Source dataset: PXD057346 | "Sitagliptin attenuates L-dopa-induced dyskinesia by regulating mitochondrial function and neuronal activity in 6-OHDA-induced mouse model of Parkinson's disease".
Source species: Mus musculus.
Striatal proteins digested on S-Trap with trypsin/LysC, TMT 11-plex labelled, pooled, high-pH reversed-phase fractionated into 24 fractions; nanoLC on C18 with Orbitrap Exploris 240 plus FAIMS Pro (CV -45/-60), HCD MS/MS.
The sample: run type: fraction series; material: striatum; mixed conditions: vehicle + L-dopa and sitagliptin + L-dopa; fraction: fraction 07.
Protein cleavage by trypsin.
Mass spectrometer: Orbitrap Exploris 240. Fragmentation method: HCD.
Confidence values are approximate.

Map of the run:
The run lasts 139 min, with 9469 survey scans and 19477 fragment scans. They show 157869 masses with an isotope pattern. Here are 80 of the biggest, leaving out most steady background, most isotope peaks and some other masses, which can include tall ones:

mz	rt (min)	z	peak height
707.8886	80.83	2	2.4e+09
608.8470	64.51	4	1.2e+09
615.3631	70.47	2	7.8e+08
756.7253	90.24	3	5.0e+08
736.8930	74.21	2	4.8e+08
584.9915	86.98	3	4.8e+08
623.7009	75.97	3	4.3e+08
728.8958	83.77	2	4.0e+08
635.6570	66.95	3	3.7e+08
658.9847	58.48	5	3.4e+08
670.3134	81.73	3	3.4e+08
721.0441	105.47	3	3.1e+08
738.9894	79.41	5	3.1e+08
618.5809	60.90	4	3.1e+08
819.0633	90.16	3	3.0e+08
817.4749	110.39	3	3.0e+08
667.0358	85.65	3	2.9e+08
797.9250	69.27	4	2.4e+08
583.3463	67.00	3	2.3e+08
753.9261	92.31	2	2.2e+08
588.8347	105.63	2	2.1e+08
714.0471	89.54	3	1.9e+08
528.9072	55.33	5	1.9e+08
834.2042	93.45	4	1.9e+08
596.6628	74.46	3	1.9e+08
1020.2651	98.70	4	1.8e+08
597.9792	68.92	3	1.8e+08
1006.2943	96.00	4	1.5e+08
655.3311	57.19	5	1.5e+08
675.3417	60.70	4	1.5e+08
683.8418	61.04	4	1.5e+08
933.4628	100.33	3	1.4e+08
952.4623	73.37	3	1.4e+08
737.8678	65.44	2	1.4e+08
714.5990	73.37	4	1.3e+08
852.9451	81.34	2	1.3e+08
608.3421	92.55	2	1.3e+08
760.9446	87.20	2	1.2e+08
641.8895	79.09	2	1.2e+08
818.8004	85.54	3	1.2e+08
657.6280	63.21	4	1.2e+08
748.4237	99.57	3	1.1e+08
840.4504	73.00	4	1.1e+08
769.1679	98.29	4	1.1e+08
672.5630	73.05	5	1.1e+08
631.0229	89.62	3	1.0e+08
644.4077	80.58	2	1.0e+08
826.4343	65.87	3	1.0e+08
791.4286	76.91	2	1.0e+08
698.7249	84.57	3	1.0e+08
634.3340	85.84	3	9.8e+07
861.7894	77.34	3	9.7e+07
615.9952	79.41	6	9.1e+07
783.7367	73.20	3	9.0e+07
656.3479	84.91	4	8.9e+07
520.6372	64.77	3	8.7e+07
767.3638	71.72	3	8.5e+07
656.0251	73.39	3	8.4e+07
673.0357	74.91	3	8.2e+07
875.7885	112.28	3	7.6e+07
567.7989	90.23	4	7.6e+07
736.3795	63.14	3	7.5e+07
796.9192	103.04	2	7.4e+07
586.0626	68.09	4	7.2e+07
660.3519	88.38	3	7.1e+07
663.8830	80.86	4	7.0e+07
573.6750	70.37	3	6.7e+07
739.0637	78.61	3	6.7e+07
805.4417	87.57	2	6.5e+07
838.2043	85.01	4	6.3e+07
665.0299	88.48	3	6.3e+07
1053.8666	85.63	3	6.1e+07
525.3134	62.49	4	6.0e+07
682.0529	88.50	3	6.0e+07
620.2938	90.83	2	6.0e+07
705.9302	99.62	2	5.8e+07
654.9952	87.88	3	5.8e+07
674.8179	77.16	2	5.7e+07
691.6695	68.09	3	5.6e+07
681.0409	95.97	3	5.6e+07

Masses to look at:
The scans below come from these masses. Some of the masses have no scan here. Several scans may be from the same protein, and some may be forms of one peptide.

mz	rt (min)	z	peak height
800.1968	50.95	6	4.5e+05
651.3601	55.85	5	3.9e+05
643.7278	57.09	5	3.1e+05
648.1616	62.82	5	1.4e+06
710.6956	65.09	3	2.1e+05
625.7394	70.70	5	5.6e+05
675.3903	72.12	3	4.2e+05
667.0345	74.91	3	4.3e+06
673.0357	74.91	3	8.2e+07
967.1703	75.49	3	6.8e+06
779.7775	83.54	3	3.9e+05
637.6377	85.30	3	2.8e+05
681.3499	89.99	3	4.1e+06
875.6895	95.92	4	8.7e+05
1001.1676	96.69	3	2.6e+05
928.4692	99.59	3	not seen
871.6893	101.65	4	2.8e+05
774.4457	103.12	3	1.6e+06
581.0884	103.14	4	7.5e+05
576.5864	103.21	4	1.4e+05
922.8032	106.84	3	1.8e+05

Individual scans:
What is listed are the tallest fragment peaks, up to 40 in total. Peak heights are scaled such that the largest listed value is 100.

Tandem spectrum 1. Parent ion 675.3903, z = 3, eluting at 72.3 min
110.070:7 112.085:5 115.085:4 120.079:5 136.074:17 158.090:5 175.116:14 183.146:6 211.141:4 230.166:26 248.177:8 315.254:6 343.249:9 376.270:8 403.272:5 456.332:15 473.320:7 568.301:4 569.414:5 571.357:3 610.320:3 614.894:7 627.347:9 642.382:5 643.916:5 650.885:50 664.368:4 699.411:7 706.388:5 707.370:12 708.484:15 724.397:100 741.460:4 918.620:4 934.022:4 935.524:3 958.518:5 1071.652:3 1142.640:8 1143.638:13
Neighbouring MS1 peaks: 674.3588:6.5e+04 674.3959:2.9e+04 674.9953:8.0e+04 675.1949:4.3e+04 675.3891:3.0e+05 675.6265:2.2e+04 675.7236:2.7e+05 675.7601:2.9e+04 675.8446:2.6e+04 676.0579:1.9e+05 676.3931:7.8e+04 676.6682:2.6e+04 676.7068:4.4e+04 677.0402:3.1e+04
Putative peptide: [TMT6plex]-ILIRPLYSN[Deamidated]PPLNGAR
Conf.: 0.90
Other contenders: nothing close
Fragment matches: y7 724.397; b9++ 650.885; intact tag 230.166; immonium Y 136.074; b4-NH3 708.484; b2 456.332; y1 175.116; y7-NH3 707.370; y6 627.347; b1 343.249; b10++ 699.411; internal PL-CO 183.146; a1 315.254; immonium R-NH3 112.085; b5-NH3++ 403.272; b3 569.414; y1-NH3 158.090; b6-NH3 918.620; internal PL 211.141; y6-NH3 610.320

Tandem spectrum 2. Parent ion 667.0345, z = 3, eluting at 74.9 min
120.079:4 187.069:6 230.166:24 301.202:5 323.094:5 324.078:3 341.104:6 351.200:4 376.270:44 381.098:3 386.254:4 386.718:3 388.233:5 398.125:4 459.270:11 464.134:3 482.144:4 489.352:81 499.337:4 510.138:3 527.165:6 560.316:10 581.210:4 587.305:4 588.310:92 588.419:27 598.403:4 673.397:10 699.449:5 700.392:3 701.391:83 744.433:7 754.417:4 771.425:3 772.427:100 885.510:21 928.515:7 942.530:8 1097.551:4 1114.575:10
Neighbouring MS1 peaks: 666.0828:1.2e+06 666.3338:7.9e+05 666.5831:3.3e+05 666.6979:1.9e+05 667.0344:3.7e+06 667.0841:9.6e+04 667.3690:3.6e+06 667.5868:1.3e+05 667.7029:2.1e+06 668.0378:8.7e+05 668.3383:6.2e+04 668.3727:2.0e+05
Putative peptide: [TMT6plex]-ASAELALGENN[Ammonia-loss]EVLK[TMT6plex]
Conf.: 0.35
Other contenders: [TMT6plex]-ASAELALGEN[Ammonia-loss]NEVLK[TMT6plex], 0.35; something else, 0.30
Positional isomers that this scan does not fully resolve.
Fragment matches (top candidate): b6 772.427; b4 588.310; b5 701.391; y2 489.352; y1 376.270; y3 588.419; intact tag 230.166; b7 885.510; b3 459.270; a5 673.397; a4 560.316; y8 1114.575; b8 942.530; a6 744.433; y6 928.515; internal ENN[Ammonia-loss] 341.104; internal GE 187.069; b2 388.233; y4-H2O 699.449; internal ENN[Ammonia-loss]-H2O 323.094; b1 301.202; b6-H2O 754.417; internal GENN[Ammonia-loss] 398.125; y8-NH3 1097.551

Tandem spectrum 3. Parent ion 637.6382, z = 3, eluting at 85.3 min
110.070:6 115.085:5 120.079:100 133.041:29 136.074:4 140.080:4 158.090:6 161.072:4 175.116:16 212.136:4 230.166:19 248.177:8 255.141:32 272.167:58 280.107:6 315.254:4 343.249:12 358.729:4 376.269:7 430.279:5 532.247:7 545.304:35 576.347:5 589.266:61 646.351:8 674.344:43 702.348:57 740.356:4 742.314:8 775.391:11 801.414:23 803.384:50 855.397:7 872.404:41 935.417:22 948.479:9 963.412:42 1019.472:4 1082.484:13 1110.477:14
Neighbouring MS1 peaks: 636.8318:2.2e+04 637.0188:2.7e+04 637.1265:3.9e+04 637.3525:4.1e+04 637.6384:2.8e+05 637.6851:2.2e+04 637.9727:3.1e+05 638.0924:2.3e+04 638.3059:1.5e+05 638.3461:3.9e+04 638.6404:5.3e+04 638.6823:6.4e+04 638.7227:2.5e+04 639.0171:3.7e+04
Putative peptide: [TMT6plex]-ISDEEC[Carbamidomethyl]FVLGMEPR
Conf.: 0.99
Other contenders: nothing close
Fragment matches: immonium F 120.079; y5 589.266; y2 272.167; y6 702.348; b5 803.384; b4 674.344; b6 963.412; b3 545.304; y2-NH3 255.141; immonium C(cam) 133.041; y7 801.414; a6 935.417; intact tag 230.166; y1 175.116; b7 1110.477; a7 1082.484; b1 343.249; a5 775.391; y8 948.479; a4 646.351; y4 532.247; y1-NH3 158.090; b2 430.279; a1 315.254

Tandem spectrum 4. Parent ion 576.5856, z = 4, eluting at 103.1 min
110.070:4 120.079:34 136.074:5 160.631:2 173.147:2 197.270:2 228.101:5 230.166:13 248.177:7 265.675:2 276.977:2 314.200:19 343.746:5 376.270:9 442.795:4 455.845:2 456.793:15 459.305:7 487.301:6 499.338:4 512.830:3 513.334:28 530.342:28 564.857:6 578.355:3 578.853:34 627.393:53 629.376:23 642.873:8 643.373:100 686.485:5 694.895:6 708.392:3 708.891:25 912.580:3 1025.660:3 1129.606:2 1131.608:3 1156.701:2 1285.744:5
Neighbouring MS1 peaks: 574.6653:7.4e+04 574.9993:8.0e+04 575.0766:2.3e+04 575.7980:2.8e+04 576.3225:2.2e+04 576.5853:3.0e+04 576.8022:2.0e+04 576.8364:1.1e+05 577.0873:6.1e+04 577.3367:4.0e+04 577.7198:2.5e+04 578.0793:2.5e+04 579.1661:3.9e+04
Putative peptide: [TMT6plex]-K[TMT6plex]VPELMEMFLPAT[Dehydrated]K[TMT6plex]
Conf.: 0.90
Other contenders: nothing close
Fragment matches: b7++ 643.373; y4 627.393; b6++ 578.853; immonium F 120.079; b5++ 513.334; y3 530.342; b8++ 708.891; y4++ 314.200; b4++ 456.793; intact tag 230.166; y1 376.270; y2 459.305; b2 686.485; b7 1285.744; b2++ 343.746; b5 1025.660; b4 912.580; b6 1156.701; y3++ 265.675; y8-H2O 1129.606

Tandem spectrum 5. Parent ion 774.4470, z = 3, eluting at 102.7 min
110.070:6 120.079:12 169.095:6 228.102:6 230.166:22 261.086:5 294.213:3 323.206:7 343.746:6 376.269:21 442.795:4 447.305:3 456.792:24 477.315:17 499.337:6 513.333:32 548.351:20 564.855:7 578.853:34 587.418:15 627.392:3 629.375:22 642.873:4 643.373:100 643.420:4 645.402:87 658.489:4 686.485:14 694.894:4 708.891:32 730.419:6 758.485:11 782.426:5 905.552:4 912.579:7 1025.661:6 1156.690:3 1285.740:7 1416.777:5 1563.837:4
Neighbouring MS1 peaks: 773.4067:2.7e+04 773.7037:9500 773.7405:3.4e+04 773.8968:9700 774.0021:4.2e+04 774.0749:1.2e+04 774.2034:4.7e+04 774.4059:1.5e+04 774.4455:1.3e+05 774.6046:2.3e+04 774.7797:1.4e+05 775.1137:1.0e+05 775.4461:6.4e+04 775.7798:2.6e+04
Against scan 4, this peptide measures about 18.01 Da heavier. Recurring here: scan 4's b5, b5++, b6, b6++, b7, b7++, b8++ and y1. Shifted by that mass, divided by the ion's charge: that scan's y2 to 477.315, y3 to 548.351, y4 to 645.402, y4++ to 323.206.
Putative peptide: [TMT6plex]-K[TMT6plex]VPELMEMFLPATK[TMT6plex]
Conf.: 0.99
Other contenders: nothing close
Fragment matches: b7++ 643.373; y4 645.402; b6++ 578.853; b8++ 708.891; b5++ 513.333; b4++ 456.792; intact tag 230.166; y1 376.269; y3 548.351; y2 477.315; b1 587.418; b2 686.485; immonium F 120.079; y5 758.485; y4++ 323.206; b7 1285.740; b4 912.579; b2++ 343.746; b5 1025.661; internal PA 169.095; b8 1416.777; internal ME 261.086; b9++ 782.426; b9 1563.837; y6 905.552; a2 658.489; y4-H2O 627.392; b6 1156.690; b1++ 294.213

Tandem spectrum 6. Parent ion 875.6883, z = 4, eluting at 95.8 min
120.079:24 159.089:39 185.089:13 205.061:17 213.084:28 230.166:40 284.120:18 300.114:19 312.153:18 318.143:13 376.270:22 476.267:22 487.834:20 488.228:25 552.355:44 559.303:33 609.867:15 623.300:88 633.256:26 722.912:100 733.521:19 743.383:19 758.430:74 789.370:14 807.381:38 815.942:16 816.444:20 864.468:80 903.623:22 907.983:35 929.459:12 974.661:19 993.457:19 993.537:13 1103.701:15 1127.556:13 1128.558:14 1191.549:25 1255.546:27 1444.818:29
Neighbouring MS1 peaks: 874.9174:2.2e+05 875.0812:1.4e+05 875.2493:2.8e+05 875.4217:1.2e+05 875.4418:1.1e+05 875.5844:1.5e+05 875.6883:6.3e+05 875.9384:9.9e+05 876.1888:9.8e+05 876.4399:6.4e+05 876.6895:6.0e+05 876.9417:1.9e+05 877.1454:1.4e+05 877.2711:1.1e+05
Putative peptide: [TMT6plex]-MVM[Dioxidation]PSWFDLM[Oxidation]GLSPDAPEDEAGIK[TMT6plex]K[TMT6plex]
Conf.: 0.55
Other contenders: [TMT6plex]-M[Dioxidation]VMPSWFDLM[Oxidation]GLSPDAPEDEAGIK[TMT6plex]K[TMT6plex], 0.30
Positional isomers that this scan does not fully resolve.
Fragment matches (top candidate): y9++ 722.912; b3 623.300; y12++ 864.468; y10++ 758.430; y6++ 552.355; intact tag 230.166; immonium W 159.089; b5 807.381; y13++ 907.983; y9 1444.818; internal PD 213.084; b8 1255.546; internal PSWFD 633.256; immonium F 120.079; y4 903.623; y1 376.270; y11++ isotope 816.444; y5++ 487.834; internal SPD 300.114; y2 733.521; y5 974.661; b6 993.457; internal PDA 284.120; internal M[Oxidation]G 205.061; y11++ 815.942; y7++ 609.867; y6 1103.701; b5-H2O 789.370; internal LM[Oxidation]G 318.143; internal PS 185.089

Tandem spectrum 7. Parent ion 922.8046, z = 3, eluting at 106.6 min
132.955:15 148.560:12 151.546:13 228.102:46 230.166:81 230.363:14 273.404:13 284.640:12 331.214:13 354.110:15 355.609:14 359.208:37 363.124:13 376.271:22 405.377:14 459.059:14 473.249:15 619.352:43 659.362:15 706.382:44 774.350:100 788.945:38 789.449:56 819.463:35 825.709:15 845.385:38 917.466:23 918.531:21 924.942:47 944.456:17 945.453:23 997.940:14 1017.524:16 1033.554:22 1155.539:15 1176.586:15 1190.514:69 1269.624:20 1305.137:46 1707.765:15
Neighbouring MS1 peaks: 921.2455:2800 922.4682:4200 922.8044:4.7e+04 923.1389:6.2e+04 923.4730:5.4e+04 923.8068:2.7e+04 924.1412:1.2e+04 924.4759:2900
Putative peptide: [TMT6plex]-EGGWDAVMDWK[TMT6plex]DVLSGGEK[TMT6plex]
Conf.: 0.99
Other contenders: nothing close
Fragment matches: b5 774.350; intact tag 230.166; b9 1190.514; y10++ isotope 789.449; b12++ 924.942; y5 706.382; y4 619.352; y10++ 788.945; b6 845.385; b1 359.208; y6 819.463; y1 376.271; y8 1033.554; y7 918.531; b7 944.456; internal DWK[TMT6plex] 659.362; b3 473.249; a1 331.214

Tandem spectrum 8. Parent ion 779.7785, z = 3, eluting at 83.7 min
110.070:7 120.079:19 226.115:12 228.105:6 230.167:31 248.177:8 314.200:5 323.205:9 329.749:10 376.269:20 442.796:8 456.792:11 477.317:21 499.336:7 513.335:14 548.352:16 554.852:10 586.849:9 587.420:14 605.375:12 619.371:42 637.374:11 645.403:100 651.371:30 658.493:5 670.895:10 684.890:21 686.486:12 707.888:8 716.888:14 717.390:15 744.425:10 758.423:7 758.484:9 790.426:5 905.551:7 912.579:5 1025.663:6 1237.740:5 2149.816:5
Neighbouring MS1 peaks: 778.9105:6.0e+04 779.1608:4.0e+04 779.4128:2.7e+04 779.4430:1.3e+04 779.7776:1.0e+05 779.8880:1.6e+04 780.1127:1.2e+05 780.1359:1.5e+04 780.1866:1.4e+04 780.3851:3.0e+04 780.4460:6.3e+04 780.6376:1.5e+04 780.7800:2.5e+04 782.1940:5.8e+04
Against scan 5, the neutral mass is about 15.99 Da heavier. Recurring here: scan 5's b5++, y1, y2, y3, y4, y4++, y5 and y6. Moved by the same mass, divided by the ion's charge: scan 5's b6++ to 586.849, b7++ to 651.371, b8++ to 716.888, b9++ to 790.426.
Putative peptide: [TMT6plex]-K[TMT6plex]VPELM[Oxidation]EMFLPATK[TMT6plex]
Conf.: 0.99
Other contenders: nothing close
Fragment matches: y4 645.403; intact tag 230.167; b7++ 651.371; y2 477.317; y1 376.269; immonium F 120.079; y3 548.352; b8++ isotope 717.390; b5++ 513.335; b8++ 716.888; b1 587.420; b2 686.486; b4++ 456.792; b6++ 586.849; y4++ 323.205; y5 758.484; b8-H2O++ 707.888; y6 905.551; b5 1025.663; a2 658.493; b7-CH4SO 1237.740; y4-H2O++ 314.200; b4 912.579; b9++ 790.426

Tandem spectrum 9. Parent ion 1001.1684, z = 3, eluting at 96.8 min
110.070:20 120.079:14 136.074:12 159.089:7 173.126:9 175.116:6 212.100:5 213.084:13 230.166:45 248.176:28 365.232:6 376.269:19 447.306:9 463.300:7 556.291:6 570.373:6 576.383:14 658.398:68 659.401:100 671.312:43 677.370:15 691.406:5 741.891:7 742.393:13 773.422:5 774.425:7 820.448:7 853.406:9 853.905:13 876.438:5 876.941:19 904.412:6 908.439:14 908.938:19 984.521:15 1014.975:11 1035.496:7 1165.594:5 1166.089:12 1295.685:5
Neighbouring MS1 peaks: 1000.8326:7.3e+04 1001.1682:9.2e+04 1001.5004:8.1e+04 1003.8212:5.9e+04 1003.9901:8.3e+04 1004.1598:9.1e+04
Putative peptide: [TMT6plex]-YYDPK[TMT6plex]TC[Carbamidomethyl]GFDFSGALEDISK[TMT6plex] via the M+1 peak
Conf.: 0.90
Other contenders: nothing close
Fragment matches: intact tag 230.166; b3 671.312; y1 376.269; immonium F 120.079; y3 576.383; b10++ isotope 853.905; y17++ isotope 1166.089; immonium Y 136.074; b10++ 853.406; y2 463.300; y5 820.448; b2 556.291; a1 365.232; y17++ 1165.594; y10 1295.685; y4 691.406

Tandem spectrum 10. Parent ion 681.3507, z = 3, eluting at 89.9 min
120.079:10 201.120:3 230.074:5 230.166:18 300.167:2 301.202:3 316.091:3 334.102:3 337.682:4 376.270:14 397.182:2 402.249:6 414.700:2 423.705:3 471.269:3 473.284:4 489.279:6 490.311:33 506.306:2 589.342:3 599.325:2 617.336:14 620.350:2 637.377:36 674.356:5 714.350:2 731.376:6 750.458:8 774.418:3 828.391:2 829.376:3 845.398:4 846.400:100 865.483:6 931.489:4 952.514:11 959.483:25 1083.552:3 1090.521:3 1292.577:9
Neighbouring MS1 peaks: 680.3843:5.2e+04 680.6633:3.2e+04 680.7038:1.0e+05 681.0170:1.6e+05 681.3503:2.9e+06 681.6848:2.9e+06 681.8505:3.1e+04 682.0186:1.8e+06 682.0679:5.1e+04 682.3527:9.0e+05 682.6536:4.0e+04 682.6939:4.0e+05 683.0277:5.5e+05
Putative peptide: [TMT6plex]-ATSQGGDLMSDLFNK[TMT6plex]
Conf.: 0.99
Other contenders: nothing close
Fragment matches: b7 846.400; y3 637.377; y2 490.311; b8 959.483; intact tag 230.166; b4 617.336; y1 376.270; y6 952.514; immonium F 120.079; b11 1292.577; y4 750.458; b3 489.279; b2 402.249; y5 865.483; b6 731.376; b5 674.356; internal GGD 230.074; y2-NH3 473.284; a8 931.489; a4 589.342; b1 301.202; internal MSD 334.102; b7-NH3 829.376; b3-H2O 471.269; b9 1090.521; y7 1083.552; internal MSD-H2O 316.091; b6-NH3 714.350; y3-NH3 620.350; b4-H2O 599.325; b7-H2O 828.391

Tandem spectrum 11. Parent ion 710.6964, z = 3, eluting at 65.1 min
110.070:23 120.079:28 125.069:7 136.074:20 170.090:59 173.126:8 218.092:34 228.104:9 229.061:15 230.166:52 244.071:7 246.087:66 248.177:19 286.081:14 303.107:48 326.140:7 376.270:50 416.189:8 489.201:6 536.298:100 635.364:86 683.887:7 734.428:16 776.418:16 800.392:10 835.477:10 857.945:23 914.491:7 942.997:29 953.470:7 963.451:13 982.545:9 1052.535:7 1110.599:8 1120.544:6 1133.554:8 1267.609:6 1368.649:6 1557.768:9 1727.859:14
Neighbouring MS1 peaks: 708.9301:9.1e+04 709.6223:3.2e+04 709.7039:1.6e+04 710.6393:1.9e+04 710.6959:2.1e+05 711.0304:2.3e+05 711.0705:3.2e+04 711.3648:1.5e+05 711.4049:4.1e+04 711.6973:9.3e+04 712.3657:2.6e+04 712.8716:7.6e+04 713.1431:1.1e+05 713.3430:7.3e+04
Putative peptide: NMGLYGERVGAFTVVC[Carbamidomethyl]K[TMT6plex]
Conf.: 0.99
Other contenders: nothing close
Fragment matches: y2 536.298; y3 635.364; b2 246.087; intact tag 230.166; y1 376.270; b3 303.107; a2 218.092; y15++ 942.997; immonium F 120.079; y13++ 857.945; immonium Y 136.074; y12++ 776.418; y4 734.428; b2-NH3 229.061; b3-NH3 286.081; y5 835.477; y6 982.545; b4 416.189; y8 1110.599; y14++ 914.491

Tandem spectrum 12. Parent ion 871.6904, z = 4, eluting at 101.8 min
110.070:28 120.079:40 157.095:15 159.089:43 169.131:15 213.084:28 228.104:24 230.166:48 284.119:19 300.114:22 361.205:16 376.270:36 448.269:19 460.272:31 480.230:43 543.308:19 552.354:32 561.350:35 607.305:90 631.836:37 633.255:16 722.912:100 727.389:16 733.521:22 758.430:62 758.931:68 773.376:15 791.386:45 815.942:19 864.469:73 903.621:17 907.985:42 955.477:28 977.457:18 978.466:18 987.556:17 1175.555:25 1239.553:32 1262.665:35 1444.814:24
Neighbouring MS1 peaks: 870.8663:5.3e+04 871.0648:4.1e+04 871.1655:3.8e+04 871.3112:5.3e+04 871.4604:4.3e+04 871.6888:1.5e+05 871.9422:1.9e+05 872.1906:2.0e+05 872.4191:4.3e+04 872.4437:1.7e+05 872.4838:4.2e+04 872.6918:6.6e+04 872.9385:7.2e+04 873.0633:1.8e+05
Putative peptide: [TMT6plex]-MVM[Oxidation]PSWFDLM[Oxidation]GLSPDAPEDEAGIK[TMT6plex]K[TMT6plex]
Conf.: 0.99
Other contenders: nothing close
Fragment matches: y9++ 722.912; b3 607.305; y12++ 864.469; y10++ isotope 758.931; y10++ 758.430; intact tag 230.166; b5 791.386; immonium W 159.089; y13++ 907.985; immonium F 120.079; y1 376.270; b8 1239.553; y6++ 552.354; b2 460.272; internal PD 213.084; b8-CH4SO 1175.555; y9 1444.814; internal SPD 300.114; y2 733.521; b3-CH4SO 543.308; y11++ 815.942; internal PDA 284.119; b6 isotope 978.466; b6 977.457; y4 903.621; internal PSWFD 633.255; b5-CH4SO 727.389; b1 361.205; b5-H2O 773.376

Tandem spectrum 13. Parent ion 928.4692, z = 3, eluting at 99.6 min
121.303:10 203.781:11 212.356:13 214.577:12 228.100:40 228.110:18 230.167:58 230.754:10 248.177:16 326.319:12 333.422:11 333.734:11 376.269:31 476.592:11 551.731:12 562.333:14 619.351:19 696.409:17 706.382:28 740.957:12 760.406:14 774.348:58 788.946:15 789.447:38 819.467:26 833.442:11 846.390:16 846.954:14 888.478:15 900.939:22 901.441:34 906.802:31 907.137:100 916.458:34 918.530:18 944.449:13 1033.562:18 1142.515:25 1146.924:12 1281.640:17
Putative peptide: [TMT6plex]-EGGWDAVM[Oxidation]DWK[TMT6plex]DVLSGGEK[TMT6plex] via the M+1 peak
Conf.: 0.98
Other contenders: nothing close
Fragment matches: parent-CH4SO+++ isotope 907.137; intact tag 230.167; b5 774.348; y10++ isotope 789.447; a7 916.458; y1 376.269; parent-CH4SO+++ 906.802; y5 706.382; y6 819.467; b9-CH4SO 1142.515; y4 619.351; y7 918.530; y8 1033.562; y10++ 788.946; y3 562.333; b7 944.449

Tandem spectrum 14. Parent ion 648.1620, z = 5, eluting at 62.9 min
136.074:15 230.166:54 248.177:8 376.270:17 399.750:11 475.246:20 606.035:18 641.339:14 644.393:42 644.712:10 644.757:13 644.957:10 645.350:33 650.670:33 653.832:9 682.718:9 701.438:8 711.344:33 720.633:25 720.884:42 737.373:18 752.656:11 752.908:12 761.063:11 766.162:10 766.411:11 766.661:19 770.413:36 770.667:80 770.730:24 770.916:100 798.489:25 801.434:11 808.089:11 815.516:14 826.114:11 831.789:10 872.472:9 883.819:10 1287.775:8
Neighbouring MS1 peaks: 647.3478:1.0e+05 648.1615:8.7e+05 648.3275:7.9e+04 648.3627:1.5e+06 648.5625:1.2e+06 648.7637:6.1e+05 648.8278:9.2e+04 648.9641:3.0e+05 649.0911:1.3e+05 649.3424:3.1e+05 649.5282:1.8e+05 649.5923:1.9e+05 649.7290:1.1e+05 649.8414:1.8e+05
Putative peptide: [TMT6plex]-MNLGVGAYRDDNGK[TMT6plex]PYVLPSVRK[TMT6plex]
Conf.: 0.99
Other contenders: nothing close
Fragment matches: intact tag 230.166; y9++ 644.393; b14+++ 650.670; b4 645.350; b11++ 711.344; y5-NH3 798.489; b2 475.246; y12+++ 606.035; b16+++ 737.373; y1 376.270; immonium Y 136.074; y5 815.516; parent-NH3^5 644.757; b6 801.434; y5-NH3++ 399.750; b18+++ 808.089; y20+++ 883.819; y18+++ 831.789; parent-NH3^5 isotope 644.957; b7 872.472; y14+++ 682.718; b10++ 653.832; y4-NH3 701.438; y9 1287.775

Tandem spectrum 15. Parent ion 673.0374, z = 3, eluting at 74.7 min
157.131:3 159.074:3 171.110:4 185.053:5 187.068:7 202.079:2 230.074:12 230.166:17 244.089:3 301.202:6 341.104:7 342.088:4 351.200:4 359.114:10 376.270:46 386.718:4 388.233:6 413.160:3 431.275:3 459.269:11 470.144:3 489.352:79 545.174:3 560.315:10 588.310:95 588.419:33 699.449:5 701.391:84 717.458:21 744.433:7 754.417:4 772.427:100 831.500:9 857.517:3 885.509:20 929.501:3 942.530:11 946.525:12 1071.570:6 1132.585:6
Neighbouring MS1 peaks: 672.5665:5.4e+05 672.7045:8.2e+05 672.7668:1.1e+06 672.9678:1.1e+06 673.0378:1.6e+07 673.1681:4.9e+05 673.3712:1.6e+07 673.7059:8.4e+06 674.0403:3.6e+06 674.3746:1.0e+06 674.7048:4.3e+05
Putative peptide: [TMT6plex]-ASAELALGEN[Deamidated]NEVLK[TMT6plex]
Conf.: 0.80
Other contenders: [TMT6plex]-ASAELALGENN[Deamidated]EVLK[TMT6plex], 0.20
Positional isomers that this scan does not fully resolve.
Fragment matches (top candidate): b6 772.427; b4 588.310; b5 701.391; y2 489.352; y1 376.270; y3 588.419; y4 717.458; b7 885.509; intact tag 230.166; internal N[Deamidated]N 230.074; y6 946.525; b3 459.269; b8 942.530; a4 560.315; internal EN[Deamidated]N 359.114; y5 831.500; a6 744.433; internal GE 187.068; internal EN[Deamidated]N-H2O 341.104; y8 1132.585; b9 1071.570; b1 301.202; b2 388.233; y4-H2O 699.449; internal LG 171.110; b6-H2O 754.417; internal SA 159.074; y6-NH3 929.501; a7 857.517; internal NE 244.089; a3 431.275; internal N[Deamidated]N-CO 202.079

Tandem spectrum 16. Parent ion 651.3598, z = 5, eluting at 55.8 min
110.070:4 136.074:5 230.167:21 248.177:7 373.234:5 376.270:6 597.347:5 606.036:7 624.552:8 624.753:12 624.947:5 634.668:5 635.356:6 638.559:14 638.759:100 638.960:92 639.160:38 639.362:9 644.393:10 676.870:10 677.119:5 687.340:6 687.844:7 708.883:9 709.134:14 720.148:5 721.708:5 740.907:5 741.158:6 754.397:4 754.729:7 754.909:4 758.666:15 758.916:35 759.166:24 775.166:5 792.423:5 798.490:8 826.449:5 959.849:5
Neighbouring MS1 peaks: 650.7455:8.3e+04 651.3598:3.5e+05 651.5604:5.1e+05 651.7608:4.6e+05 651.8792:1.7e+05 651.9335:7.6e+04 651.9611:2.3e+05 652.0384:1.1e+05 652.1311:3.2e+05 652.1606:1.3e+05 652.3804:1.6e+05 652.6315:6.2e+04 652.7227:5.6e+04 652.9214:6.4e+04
Relative to scan 14, the neutral mass is about 15.99 Da heavier. Recurring here: scan 14's y1, y9++ and y12+++.
Putative peptide: [TMT6plex]-M[Oxidation]NLGVGAYRDDNGK[TMT6plex]PYVLPSVRK[TMT6plex]
Conf.: 0.60
Other contenders: something else, 0.40
Fragment matches: y9++ 644.393; y5-NH3 798.490; y12+++ 606.036; y1 376.270; b22+++ 959.849; immonium Y 136.074

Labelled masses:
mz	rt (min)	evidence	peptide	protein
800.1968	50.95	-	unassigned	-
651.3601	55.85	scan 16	[TMT6plex]-M[Oxidation]NLGVGAYRDDNGK[TMT6plex]PYVLPSVRK[TMT6plex] (uncertain)	Got2, if the peptide is right
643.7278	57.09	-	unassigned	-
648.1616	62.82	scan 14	[TMT6plex]-MNLGVGAYRDDNGK[TMT6plex]PYVLPSVRK[TMT6plex]	Got2
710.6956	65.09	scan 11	NMGLYGERVGAFTVVC[Carbamidomethyl]K[TMT6plex]	Got2
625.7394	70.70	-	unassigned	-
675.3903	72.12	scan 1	[TMT6plex]-ILIRPLYSN[Deamidated]PPLNGAR	Got2
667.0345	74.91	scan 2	[TMT6plex]-ASAELALGENN[Ammonia-loss]EVLK[TMT6plex] (only a guess)	Got2, if the peptide is right
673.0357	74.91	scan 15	[TMT6plex]-ASAELALGEN[Deamidated]NEVLK[TMT6plex] (site uncertain)	Got2
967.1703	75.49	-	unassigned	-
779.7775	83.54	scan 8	[TMT6plex]-K[TMT6plex]VPELM[Oxidation]EMFLPATK[TMT6plex]	Ap1g1
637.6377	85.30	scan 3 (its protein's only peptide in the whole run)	[TMT6plex]-ISDEEC[Carbamidomethyl]FVLGMEPR	Polr2a (rests on one peptide)
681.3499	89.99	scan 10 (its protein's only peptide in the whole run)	[TMT6plex]-ATSQGGDLMSDLFNK[TMT6plex]	Washc1 (rests on one peptide)
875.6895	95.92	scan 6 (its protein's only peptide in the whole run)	[TMT6plex]-MVM[Dioxidation]PSWFDLM[Oxidation]GLSPDAPEDEAGIK[TMT6plex]K[TMT6plex] (site uncertain)	Lypla2 (rests on one peptide)
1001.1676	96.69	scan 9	[TMT6plex]-YYDPK[TMT6plex]TC[Carbamidomethyl]GFDFSGALEDISK[TMT6plex] via the M+1 peak	Got2
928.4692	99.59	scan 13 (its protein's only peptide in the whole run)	[TMT6plex]-EGGWDAVM[Oxidation]DWK[TMT6plex]DVLSGGEK[TMT6plex] via the M+1 peak	Abcd2 (rests on one peptide)
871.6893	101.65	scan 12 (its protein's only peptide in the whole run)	[TMT6plex]-MVM[Oxidation]PSWFDLM[Oxidation]GLSPDAPEDEAGIK[TMT6plex]K[TMT6plex]	Lypla2 (rests on one peptide)
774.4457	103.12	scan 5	[TMT6plex]-K[TMT6plex]VPELMEMFLPATK[TMT6plex]	Ap1g1
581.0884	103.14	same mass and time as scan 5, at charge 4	[TMT6plex]-K[TMT6plex]VPELMEMFLPATK[TMT6plex]	Ap1g1
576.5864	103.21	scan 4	[TMT6plex]-K[TMT6plex]VPELMEMFLPAT[Dehydrated]K[TMT6plex]	Ap1g1
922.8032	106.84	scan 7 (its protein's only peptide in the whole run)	[TMT6plex]-EGGWDAVMDWK[TMT6plex]DVLSGGEK[TMT6plex]	Abcd2 (rests on one peptide)

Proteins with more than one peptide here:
- Scans 1, 9, 11, 14 and 15: 5 peptides of Aspartate aminotransferase, mitochondrial (Got2, P05202). These scans cover residues 60-82, 108-122, 181-200, 280-296 and 310-325 of its 430 residues. Scans 2 and 16 may belong here too.